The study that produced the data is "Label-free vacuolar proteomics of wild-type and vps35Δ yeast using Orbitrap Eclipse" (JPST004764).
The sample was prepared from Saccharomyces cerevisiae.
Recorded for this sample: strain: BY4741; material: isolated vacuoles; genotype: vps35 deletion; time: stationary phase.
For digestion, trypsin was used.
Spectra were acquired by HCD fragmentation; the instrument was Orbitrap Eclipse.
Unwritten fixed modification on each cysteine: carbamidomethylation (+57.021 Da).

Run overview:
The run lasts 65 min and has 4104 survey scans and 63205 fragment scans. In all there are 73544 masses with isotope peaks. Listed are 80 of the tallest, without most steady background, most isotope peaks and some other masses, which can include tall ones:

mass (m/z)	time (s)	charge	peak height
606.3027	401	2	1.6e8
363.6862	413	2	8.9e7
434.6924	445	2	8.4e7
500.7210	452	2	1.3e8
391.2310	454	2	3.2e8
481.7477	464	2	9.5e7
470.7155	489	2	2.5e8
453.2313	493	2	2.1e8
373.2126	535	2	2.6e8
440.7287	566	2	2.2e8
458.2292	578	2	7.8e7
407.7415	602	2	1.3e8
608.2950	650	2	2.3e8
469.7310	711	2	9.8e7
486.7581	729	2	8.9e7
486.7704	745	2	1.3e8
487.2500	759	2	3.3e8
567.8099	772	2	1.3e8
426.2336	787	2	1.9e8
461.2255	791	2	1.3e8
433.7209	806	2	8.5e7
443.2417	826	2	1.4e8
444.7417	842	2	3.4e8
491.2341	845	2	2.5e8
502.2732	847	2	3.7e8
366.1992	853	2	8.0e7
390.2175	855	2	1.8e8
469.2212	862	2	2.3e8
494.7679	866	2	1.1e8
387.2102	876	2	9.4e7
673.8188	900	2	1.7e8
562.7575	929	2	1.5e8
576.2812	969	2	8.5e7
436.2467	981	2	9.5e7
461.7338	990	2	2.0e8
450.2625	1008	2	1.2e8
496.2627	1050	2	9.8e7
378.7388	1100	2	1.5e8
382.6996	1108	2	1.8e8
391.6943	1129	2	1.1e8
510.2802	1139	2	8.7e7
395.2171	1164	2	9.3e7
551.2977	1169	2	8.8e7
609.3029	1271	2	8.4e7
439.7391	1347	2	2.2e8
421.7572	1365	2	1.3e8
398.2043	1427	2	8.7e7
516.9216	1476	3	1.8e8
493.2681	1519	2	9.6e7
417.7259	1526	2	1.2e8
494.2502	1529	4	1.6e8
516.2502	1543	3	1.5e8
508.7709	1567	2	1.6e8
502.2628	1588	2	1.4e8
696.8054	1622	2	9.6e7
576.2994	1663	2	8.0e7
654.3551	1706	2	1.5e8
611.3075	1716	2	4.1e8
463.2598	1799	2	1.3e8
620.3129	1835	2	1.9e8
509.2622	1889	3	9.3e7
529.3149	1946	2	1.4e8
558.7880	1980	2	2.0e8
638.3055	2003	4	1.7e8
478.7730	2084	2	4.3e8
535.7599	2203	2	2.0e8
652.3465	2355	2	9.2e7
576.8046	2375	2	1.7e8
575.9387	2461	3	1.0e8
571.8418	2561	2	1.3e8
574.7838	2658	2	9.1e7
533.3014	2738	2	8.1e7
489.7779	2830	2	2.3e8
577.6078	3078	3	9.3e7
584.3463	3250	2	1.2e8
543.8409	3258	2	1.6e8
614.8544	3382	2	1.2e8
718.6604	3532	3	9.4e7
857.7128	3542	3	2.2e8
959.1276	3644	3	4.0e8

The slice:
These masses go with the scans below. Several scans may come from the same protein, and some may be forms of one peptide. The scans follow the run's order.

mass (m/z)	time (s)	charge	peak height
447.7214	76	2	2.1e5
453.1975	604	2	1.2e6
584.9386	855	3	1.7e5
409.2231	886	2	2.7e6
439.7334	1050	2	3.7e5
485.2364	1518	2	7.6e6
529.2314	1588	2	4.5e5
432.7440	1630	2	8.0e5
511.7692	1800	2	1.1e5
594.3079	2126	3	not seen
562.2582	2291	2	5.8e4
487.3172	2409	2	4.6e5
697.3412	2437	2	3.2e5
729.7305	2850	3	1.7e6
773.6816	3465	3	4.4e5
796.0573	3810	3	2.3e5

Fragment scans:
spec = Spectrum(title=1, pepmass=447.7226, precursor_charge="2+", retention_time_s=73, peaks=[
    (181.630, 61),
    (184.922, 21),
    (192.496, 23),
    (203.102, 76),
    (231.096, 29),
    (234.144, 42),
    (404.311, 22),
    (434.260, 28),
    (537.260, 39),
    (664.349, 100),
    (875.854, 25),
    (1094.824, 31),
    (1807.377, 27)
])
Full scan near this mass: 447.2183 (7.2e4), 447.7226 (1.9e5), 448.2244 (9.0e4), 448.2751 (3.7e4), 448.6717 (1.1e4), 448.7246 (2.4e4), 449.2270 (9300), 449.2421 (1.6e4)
Ranked matches:
1. TETESISK (strong, 90%)
Source protein: Verprolin (VRP1, P37370)
Interpreted peaks: 234.144 y2, 434.260 y4, 664.349 y6, 231.096 b2, 203.102 a2

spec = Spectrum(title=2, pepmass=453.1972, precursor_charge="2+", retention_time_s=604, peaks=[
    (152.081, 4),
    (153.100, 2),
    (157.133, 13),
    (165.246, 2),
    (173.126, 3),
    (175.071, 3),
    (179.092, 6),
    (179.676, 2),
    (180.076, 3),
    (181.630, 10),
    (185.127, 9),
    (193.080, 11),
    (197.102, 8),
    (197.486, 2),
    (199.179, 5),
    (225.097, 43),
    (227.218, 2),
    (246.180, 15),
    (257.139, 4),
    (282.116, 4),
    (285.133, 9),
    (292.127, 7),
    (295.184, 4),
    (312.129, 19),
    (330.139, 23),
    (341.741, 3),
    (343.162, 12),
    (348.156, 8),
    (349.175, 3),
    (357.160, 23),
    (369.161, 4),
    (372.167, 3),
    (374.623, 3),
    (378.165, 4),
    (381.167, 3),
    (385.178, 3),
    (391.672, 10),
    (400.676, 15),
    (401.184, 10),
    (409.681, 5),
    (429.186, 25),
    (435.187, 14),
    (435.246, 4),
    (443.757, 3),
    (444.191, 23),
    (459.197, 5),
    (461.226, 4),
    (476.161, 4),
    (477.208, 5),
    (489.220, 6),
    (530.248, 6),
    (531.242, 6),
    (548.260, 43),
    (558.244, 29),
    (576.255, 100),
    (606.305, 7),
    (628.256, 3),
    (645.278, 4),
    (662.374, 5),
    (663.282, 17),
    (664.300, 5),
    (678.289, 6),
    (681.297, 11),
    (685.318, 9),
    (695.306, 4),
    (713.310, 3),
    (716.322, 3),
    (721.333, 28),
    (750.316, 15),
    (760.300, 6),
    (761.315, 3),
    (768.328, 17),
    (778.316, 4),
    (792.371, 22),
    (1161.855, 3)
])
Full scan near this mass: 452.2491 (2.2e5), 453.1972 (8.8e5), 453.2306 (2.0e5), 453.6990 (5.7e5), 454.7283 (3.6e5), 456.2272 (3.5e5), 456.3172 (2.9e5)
Ranked matches:
1. HSGFFHSS (very strong, 99%)
Source protein: Serine/threonine-protein kinase YPK1 (YPK1, P12688)
Interpreted peaks: 193.080 y2, 330.139 y3, 477.208 y4, 681.297 y6, 768.328 y7, 225.097 b2, 282.116 b3, 429.186 b4, 576.255 b5, 713.310 b6, 357.160 b6²⁺, 400.676 b7²⁺, 175.071 y2-H2O, 312.129 y3-H2O, 459.197 y4-H2O, 663.282 y6-H2O, 750.316 y7-H2O, 558.244 b5-H2O, 695.306 b6-H2O, 348.156 b6-H2O²⁺, 391.672 b7-H2O²⁺, 197.102 a2, 548.260 a5, 685.318 a6, 444.191 precursor-H2O²⁺, 257.139 internal FH-CO, 285.133 internal FH, 292.127 internal SGF, 372.167 internal FHS, 489.220 internal GFFH

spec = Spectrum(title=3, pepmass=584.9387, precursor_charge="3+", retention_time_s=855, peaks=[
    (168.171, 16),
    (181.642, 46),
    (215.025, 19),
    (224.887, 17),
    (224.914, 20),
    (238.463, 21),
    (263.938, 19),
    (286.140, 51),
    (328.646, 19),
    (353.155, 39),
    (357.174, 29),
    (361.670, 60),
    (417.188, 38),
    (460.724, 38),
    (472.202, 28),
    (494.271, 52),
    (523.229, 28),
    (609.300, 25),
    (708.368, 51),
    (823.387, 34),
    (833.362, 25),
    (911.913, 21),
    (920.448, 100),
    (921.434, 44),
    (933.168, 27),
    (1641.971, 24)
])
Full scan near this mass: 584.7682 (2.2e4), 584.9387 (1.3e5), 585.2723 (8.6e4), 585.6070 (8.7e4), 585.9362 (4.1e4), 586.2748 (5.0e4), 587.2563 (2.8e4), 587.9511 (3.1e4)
Ranked matches:
1. HNTHTNQPDVDVGRY (strong, 90%)
Source protein: Verprolin (VRP1, P37370)
Interpreted peaks: 494.271 y4, 609.300 y5, 708.368 y6, 823.387 y7, 920.448 y8, 460.724 y8²⁺, 353.155 b3, 833.362 b7, 417.188 b7²⁺, 523.229 b9²⁺, 472.202 b4-H2O

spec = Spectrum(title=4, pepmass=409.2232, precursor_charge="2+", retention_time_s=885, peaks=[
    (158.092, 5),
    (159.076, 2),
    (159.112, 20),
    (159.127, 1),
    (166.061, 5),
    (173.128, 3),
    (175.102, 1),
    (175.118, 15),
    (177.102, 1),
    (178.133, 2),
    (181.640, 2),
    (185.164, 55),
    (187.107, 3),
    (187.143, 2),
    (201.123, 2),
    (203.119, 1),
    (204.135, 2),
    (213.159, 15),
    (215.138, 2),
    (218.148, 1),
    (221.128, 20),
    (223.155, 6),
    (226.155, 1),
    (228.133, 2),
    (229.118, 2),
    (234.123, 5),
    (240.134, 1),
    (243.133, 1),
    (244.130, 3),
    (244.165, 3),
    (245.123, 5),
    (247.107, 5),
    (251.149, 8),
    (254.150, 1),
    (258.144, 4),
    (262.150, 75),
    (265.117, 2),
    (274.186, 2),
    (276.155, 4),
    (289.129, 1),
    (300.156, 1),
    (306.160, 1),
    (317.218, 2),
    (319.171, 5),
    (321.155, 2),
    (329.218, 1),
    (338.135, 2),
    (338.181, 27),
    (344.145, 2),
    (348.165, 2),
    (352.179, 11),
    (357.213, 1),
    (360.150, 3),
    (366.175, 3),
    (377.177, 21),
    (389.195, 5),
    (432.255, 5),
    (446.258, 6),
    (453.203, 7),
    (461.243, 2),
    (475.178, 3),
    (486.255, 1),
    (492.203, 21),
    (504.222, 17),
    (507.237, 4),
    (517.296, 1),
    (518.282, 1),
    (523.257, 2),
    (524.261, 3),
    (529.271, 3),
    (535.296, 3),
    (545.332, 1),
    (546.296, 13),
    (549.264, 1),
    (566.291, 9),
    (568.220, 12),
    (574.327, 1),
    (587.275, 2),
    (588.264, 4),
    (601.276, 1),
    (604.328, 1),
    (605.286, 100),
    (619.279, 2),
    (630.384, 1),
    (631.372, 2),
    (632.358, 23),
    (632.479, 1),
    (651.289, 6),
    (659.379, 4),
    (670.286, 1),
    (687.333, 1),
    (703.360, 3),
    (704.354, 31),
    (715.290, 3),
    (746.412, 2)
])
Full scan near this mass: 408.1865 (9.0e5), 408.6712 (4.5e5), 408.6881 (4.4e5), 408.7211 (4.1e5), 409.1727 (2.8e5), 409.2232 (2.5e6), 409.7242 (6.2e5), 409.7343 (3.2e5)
Ranked matches:
1. IVIDDSR (very strong, 99%)
Source protein: Verprolin (VRP1, P37370)
Interpreted peaks: 175.118 y1, 262.150 y2, 377.177 y3, 492.203 y4, 605.286 y5, 704.354 y6, 213.159 b2, 158.092 y1-NH3, 245.123 y2-NH3, 360.150 y3-NH3, 475.178 y4-NH3, 587.275 y5-H2O, 588.264 y5-NH3, 687.333 y6-NH3, 185.164 a2, 201.123 internal ID-CO, 229.118 internal ID, 344.145 internal IDD

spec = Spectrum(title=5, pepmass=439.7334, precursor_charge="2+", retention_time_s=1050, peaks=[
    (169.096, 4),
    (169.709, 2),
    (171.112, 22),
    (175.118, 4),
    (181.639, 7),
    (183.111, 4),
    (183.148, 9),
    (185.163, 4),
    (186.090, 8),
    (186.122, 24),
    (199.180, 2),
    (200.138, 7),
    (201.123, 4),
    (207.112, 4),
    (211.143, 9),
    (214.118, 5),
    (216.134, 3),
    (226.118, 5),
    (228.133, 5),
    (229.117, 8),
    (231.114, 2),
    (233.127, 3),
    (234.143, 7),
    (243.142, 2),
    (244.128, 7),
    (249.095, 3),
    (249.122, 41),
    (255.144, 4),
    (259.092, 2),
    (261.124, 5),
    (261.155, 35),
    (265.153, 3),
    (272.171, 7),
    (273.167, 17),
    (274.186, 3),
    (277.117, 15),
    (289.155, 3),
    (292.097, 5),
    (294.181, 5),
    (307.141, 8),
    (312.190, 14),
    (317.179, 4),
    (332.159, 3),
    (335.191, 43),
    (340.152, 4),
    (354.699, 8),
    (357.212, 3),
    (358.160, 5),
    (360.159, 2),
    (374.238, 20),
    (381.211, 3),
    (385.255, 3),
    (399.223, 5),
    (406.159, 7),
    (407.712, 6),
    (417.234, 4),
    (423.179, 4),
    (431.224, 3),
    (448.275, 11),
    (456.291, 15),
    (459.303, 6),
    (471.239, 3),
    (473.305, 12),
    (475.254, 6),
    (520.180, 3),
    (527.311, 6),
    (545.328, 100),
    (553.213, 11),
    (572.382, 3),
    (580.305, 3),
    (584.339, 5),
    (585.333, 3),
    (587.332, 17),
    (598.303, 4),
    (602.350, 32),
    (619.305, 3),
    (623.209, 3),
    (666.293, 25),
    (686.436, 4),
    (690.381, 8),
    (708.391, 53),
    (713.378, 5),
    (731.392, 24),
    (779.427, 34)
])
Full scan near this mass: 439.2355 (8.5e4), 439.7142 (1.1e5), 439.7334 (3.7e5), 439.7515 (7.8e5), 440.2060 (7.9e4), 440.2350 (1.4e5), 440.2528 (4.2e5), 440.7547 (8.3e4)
Ranked matches:
1. FEEVINK (very strong, 99%)
Source protein: F-actin-capping protein subunit alpha (CAP1, P28495)
Interpreted peaks: 261.155 y2, 374.238 y3, 473.305 y4, 602.350 y5, 731.392 y6, 277.117 b2, 406.159 b3, 243.142 y2-H2O, 244.128 y2-NH3, 357.212 y3-NH3, 584.339 y5-H2O, 713.378 y6-H2O, 249.122 a2, 431.224 precursor-NH3²⁺, 358.160 internal EEV
Likely also present: VAYPITSK, 2+, precursor 439.75. Ions: 171.112 b2, 234.143 y2, 335.191 y3, 448.275 y4, 545.328 y5, 708.391 y6, 779.427 y7

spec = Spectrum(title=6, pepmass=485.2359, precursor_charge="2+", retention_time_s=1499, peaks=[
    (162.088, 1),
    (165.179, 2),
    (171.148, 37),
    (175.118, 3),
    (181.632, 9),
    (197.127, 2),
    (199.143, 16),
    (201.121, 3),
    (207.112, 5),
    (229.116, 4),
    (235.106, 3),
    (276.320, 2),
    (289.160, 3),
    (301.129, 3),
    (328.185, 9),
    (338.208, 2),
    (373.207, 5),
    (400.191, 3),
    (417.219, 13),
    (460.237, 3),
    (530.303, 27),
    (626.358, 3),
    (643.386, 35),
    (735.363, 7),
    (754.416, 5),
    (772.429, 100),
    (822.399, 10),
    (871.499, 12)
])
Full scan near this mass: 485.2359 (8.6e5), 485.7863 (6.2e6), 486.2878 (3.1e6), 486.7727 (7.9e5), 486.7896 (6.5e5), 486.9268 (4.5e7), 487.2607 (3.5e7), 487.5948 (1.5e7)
Ranked matches:
1. FSFQSPEK (strong, 90%)
Source protein: Serine/threonine-protein kinase YPK1 (YPK1, P12688) (or a close relative)
Interpreted peaks: 373.207 y3, 460.237 y4, 735.363 y6, 822.399 y7, 235.106 b2, 207.112 a2

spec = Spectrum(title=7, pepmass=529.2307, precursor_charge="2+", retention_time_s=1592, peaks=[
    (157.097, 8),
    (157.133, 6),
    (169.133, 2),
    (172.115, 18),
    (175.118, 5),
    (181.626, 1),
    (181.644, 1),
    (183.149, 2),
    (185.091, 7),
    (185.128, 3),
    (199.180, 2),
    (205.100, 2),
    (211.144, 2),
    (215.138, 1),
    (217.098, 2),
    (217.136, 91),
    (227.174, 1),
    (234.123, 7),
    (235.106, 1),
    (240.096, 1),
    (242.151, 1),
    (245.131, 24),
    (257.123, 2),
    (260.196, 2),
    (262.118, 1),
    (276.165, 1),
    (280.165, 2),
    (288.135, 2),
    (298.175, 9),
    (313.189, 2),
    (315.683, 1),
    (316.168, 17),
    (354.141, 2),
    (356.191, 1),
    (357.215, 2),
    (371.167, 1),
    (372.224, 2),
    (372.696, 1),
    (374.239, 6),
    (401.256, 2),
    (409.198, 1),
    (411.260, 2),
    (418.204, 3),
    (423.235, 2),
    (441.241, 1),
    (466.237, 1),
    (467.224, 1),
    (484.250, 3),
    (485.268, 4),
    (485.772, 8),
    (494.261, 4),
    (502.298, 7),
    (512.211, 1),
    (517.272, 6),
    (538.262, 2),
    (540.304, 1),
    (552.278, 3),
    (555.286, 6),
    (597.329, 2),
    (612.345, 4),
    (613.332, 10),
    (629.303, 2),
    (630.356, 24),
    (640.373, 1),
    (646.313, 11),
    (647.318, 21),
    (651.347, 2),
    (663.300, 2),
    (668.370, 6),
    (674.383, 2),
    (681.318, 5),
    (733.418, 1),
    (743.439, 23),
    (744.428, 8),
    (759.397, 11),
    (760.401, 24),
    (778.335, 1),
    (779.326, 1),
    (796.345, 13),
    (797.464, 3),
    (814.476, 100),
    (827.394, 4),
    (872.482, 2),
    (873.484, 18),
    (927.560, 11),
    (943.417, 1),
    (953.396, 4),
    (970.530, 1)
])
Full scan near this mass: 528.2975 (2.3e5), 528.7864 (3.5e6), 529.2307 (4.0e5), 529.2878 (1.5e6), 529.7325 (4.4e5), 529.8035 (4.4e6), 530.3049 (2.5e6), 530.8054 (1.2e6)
Ranked matches:
1. NFDEEFTR (strong, 90%)
Source protein: Serine/threonine-protein kinase YPK1 (YPK1, P12688)
Interpreted peaks: 175.118 y1, 276.165 y2, 423.235 y3, 552.278 y4, 681.318 y5, 796.345 y6, 943.417 y7, 262.118 b2, 663.300 y5-H2O, 778.335 y6-H2O, 779.326 y6-NH3, 234.123 a2

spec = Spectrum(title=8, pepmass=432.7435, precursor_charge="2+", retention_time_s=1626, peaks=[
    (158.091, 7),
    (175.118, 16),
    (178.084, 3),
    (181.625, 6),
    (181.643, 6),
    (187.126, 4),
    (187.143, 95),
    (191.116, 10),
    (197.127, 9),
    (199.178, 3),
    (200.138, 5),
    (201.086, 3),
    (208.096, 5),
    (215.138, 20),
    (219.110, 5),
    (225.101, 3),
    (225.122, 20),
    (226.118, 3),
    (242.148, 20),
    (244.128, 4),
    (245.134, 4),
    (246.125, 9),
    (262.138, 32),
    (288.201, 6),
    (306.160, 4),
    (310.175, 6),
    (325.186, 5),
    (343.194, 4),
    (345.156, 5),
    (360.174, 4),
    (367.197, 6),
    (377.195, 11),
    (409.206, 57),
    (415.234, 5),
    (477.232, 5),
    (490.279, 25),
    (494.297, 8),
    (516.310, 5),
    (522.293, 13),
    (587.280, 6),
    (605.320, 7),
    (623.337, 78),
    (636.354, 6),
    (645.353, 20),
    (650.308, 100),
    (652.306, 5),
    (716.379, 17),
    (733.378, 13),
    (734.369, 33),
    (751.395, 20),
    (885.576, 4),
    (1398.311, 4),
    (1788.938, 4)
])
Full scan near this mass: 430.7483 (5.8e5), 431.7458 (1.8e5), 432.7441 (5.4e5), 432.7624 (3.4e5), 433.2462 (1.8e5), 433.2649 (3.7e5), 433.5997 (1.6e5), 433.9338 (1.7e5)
Ranked matches:
1. LQTIFDK (very strong, 99%)
Source protein: Serine/threonine-protein kinase YPK1 (YPK1, P12688)
Interpreted peaks: 262.138 y2, 409.206 y3, 522.293 y4, 623.337 y5, 751.395 y6, 242.148 b2, 343.194 b3, 244.128 y2-H2O, 605.320 y5-H2O, 733.378 y6-H2O, 734.369 y6-NH3, 367.197 y6-H2O²⁺, 225.122 b2-NH3, 325.186 b3-H2O, 187.143 internal TI-CO, 197.127 internal TI-H2O, 215.138 internal TI, 477.232 internal TIFD

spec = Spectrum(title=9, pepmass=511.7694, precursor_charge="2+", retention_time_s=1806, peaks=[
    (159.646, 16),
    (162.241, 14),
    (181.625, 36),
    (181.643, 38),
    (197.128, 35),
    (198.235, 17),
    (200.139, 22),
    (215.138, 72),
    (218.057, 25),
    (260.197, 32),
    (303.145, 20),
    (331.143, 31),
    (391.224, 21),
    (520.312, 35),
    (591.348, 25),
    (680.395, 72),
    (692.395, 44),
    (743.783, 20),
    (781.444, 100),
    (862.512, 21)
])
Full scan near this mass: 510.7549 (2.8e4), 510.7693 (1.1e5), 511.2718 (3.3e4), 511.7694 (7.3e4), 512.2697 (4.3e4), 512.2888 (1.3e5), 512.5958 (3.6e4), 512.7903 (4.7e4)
Ranked matches:
1. CGITAPYLK (very strong, 99%)
Source protein: Actin patches distal protein 1 (APD1, P38281)
Interpreted peaks: 260.197 y2, 520.312 y4, 591.348 y5, 692.395 y6, 862.512 y8, 218.057 b2, 331.143 b3, 303.145 a3

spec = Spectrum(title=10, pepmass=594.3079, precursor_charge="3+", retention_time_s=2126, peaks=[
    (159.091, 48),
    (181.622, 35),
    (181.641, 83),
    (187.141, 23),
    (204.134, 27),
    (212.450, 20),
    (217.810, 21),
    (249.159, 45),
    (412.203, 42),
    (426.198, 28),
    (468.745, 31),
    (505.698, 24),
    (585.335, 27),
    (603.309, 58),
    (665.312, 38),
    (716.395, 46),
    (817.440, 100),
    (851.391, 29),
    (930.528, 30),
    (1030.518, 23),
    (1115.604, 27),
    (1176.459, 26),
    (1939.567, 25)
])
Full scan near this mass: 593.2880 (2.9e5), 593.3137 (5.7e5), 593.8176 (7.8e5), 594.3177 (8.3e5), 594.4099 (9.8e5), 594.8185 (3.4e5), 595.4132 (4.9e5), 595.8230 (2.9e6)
Ranked matches:
1. LYNHHWITLDNGLGK (strong, 90%)
Source protein: Serine/threonine-protein kinase YPK1 (YPK1, P12688)
Interpreted peaks: 204.134 y2, 603.309 y6, 716.395 y7, 817.440 y8, 930.528 y9, 665.312 b5, 851.391 b6, 426.198 b6²⁺, 249.159 a2, 159.091 immonium W

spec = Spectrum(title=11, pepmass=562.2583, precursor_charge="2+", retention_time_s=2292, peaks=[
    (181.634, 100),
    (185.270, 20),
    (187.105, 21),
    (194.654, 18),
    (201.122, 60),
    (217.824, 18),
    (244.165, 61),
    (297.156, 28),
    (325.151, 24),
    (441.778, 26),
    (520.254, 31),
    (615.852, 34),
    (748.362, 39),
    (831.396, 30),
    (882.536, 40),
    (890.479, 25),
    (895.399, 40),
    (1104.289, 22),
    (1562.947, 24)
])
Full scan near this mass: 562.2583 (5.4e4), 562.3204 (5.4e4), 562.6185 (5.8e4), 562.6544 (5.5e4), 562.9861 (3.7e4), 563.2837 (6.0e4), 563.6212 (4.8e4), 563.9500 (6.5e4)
Ranked matches:
1. DIM[Oxidation]DIDVMR (strong, 90%)
Source protein: Actin patches distal protein 1 (APD1, P38281)
Interpreted peaks: 520.254 y4, 748.362 y6, 895.399 y7, 201.122 a2

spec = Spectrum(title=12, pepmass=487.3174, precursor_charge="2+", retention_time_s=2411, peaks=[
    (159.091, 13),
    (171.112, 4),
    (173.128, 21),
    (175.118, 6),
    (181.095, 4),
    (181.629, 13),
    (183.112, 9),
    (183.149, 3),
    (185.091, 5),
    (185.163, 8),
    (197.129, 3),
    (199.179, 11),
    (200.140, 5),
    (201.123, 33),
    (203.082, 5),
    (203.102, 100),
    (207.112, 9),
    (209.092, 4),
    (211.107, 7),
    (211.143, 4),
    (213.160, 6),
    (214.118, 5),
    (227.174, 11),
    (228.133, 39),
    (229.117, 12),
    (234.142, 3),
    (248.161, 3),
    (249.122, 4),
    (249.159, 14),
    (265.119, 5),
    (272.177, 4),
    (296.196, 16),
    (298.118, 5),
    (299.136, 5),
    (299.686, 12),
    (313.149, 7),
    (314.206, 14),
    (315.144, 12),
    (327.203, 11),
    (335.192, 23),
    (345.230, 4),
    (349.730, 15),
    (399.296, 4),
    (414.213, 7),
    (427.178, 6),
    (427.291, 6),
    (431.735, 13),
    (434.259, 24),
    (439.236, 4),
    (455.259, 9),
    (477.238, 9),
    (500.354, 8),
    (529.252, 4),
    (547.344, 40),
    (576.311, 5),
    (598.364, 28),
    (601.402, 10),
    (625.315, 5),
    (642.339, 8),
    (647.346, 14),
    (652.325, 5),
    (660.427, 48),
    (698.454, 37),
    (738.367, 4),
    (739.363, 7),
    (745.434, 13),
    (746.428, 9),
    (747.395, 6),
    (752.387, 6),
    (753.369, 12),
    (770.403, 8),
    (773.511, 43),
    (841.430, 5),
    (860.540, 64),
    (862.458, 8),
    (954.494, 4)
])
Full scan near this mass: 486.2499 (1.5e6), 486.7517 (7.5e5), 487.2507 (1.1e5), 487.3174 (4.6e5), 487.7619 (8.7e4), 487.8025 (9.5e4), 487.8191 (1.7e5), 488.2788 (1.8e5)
Ranked matches:
1. ISIIIVSTK (very strong, 99%)
Source protein: F-actin-capping protein subunit alpha (CAP1, P28495)
Interpreted peaks: 248.161 y2, 335.192 y3, 434.259 y4, 547.344 y5, 660.427 y6, 773.511 y7, 860.540 y8, 201.123 b2, 314.206 b3, 427.291 b4, 183.112 b2-H2O, 296.196 b3-H2O, 173.128 a2, 399.296 a4

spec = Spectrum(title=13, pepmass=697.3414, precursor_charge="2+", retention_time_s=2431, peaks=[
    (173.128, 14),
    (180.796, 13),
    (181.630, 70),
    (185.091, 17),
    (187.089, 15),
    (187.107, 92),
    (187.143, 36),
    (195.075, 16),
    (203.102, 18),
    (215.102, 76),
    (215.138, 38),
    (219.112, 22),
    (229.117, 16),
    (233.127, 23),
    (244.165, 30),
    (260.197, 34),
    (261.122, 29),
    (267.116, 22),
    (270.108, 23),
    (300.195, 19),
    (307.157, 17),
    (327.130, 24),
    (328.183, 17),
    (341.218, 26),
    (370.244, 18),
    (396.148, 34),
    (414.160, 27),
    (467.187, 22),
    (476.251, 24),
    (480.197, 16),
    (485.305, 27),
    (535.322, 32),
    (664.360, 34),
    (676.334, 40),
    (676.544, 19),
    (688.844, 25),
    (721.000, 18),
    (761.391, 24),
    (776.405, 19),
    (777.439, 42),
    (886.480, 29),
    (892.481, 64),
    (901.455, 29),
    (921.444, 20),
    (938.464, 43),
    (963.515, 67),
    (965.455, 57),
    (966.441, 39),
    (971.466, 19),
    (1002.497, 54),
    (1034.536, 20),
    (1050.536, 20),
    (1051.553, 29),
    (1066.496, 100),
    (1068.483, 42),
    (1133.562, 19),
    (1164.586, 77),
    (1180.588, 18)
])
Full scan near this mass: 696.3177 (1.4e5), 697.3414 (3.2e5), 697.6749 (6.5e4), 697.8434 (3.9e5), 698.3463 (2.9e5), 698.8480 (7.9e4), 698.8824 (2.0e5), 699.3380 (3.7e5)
Ranked matches:
1. DVITGM[Oxidation]NNWSIK (strong, 90%)
Source protein: Golgi to ER traffic protein 4 (GET4, Q12125)
Interpreted peaks: 260.197 y2, 761.391 y6, 965.455 y8, 1066.496 y9, 215.102 b2, 328.183 b3, 901.455 y8-CH4SO, 1002.497 y9-CH4SO, 187.107 a2, 300.195 a3

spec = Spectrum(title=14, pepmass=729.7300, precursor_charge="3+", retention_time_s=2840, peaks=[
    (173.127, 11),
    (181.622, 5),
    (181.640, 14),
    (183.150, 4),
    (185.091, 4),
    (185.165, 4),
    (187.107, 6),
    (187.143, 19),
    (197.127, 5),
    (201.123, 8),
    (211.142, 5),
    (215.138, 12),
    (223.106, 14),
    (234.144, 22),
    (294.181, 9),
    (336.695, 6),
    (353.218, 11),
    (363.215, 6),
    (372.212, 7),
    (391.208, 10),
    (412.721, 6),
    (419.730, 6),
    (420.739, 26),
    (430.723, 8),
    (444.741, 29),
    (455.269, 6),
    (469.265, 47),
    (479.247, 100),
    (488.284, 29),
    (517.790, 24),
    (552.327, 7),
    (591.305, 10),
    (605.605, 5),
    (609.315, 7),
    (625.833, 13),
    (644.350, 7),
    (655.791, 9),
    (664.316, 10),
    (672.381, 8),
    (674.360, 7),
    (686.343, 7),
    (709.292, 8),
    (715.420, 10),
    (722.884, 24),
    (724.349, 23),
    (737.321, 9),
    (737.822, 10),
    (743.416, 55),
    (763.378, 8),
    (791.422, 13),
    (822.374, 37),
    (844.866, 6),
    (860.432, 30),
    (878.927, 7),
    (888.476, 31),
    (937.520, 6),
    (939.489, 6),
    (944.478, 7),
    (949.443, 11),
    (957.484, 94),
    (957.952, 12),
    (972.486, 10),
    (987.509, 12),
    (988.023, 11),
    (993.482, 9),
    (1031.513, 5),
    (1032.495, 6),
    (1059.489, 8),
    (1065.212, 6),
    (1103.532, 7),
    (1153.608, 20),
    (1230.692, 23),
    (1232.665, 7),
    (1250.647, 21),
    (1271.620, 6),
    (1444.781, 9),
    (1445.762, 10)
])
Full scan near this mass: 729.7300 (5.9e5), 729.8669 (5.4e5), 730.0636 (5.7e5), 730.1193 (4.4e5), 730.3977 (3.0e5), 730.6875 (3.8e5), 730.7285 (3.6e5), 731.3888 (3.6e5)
Ranked matches:
1. APALPGHVPPPPVPPVLSDDSK (very strong, 99%)
Source protein: Verprolin (VRP1, P37370)
Interpreted peaks: 234.144 y2, 664.316 y6, 763.378 y7, 860.432 y8, 430.723 y8²⁺, 957.484 y9, 479.247 y9²⁺, 1153.608 y11, 1250.647 y12, 625.833 y12²⁺, 674.360 y13²⁺, 722.884 y14²⁺, 353.218 b4, 644.350 b7, 743.416 b8, 372.212 b8²⁺, 420.739 b9²⁺, 937.520 b10, 469.265 b10²⁺, 517.790 b11²⁺, 1230.692 b13, 715.420 a8, 173.127 internal LS-CO, 183.150 internal LP-CO, 197.127 internal VP, 201.123 internal LS, 211.142 internal LP, 294.181 internal VPP, 391.208 internal PGHV, 488.284 internal PPPPV

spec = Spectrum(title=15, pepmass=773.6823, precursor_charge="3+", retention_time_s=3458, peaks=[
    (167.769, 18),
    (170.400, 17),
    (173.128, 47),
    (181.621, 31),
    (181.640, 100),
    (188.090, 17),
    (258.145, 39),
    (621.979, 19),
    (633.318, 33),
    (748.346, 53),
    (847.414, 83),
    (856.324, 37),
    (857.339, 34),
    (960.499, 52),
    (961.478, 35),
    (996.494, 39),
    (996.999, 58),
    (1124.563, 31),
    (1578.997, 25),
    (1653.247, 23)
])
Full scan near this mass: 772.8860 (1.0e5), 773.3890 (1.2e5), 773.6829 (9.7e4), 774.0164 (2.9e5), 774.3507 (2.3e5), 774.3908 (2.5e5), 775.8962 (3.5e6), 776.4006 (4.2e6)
Ranked matches:
1. YHDNYYPGWYLVDDTLER (strong, 90%)
Source protein: Flavin adenine dinucleotide synthase (FAD1, P38913)
Interpreted peaks: 633.318 y5, 748.346 y6, 847.414 y7, 960.499 y8, 856.324 b6

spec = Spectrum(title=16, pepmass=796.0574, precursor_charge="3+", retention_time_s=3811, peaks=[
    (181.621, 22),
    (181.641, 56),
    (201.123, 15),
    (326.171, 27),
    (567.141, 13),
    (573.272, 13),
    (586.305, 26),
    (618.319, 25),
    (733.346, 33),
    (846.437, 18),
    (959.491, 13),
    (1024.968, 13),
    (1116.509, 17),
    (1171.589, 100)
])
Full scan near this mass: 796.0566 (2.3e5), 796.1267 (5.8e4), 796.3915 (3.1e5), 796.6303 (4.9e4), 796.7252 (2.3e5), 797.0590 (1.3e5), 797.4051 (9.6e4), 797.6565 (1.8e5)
Ranked matches:
1. SDDVEATLDGLVPDLLDENISR (weak, 60%)
2. something unlisted (weak, 40%)
Source protein: Actin patches distal protein 1 (APD1, P38281), if the peptide is right
Interpreted peaks: 618.319 y5, 733.346 y6, 846.437 y7, 1171.589 y10, 586.305 y10²⁺, 1116.509 b11, 201.123 internal IS, 326.171 internal PDL

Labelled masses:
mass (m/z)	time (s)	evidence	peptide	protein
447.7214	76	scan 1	TETESISK	VRP1
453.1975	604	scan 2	HSGFFHSS	YPK1
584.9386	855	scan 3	HNTHTNQPDVDVGRY	VRP1
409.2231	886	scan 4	IVIDDSR	VRP1
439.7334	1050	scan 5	FEEVINK	CAP1
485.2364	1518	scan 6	FSFQSPEK	YPK1 (or a close relative)
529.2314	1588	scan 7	NFDEEFTR	YPK1
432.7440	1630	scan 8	LQTIFDK	YPK1
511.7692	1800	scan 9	CGITAPYLK	APD1
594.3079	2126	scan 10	LYNHHWITLDNGLGK	YPK1
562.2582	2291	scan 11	DIM[Oxidation]DIDVMR	APD1
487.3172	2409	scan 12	ISIIIVSTK	CAP1
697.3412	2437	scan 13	DVITGM[Oxidation]NNWSIK	GET4
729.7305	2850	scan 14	APALPGHVPPPPVPPVLSDDSK	VRP1
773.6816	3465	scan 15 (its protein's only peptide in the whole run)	YHDNYYPGWYLVDDTLER	FAD1 (rests on one peptide)
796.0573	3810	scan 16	SDDVEATLDGLVPDLLDENISR (uncertain)	APD1, if the peptide is right

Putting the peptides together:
- Scans 1, 3, 4 and 14: 4 peptides of Verprolin (VRP1, P37370). These scans cover residues 607-628, 691-698, 741-755 and 773-779 of its 817 residues.
- Scans 2, 6, 7, 8 and 10: 5 peptides of Serine/threonine-protein kinase YPK1 (YPK1, P12688). These scans cover residues 21-28, 279-285, 313-327, 412-419 and 631-638 of its 680 residues. 1 of the peptides could also come from a close relative.
- Scans 5 and 12: 2 peptides of F-actin-capping protein subunit alpha (CAP1, P28495). These scans cover residues 6-12 and 144-152 of its 268 residues.
- Scans 9 and 11: 2 peptides of Actin patches distal protein 1 (APD1, P38281). These scans cover residues 136-144 and 216-224 of its 316 residues. Scan 16 may belong here too.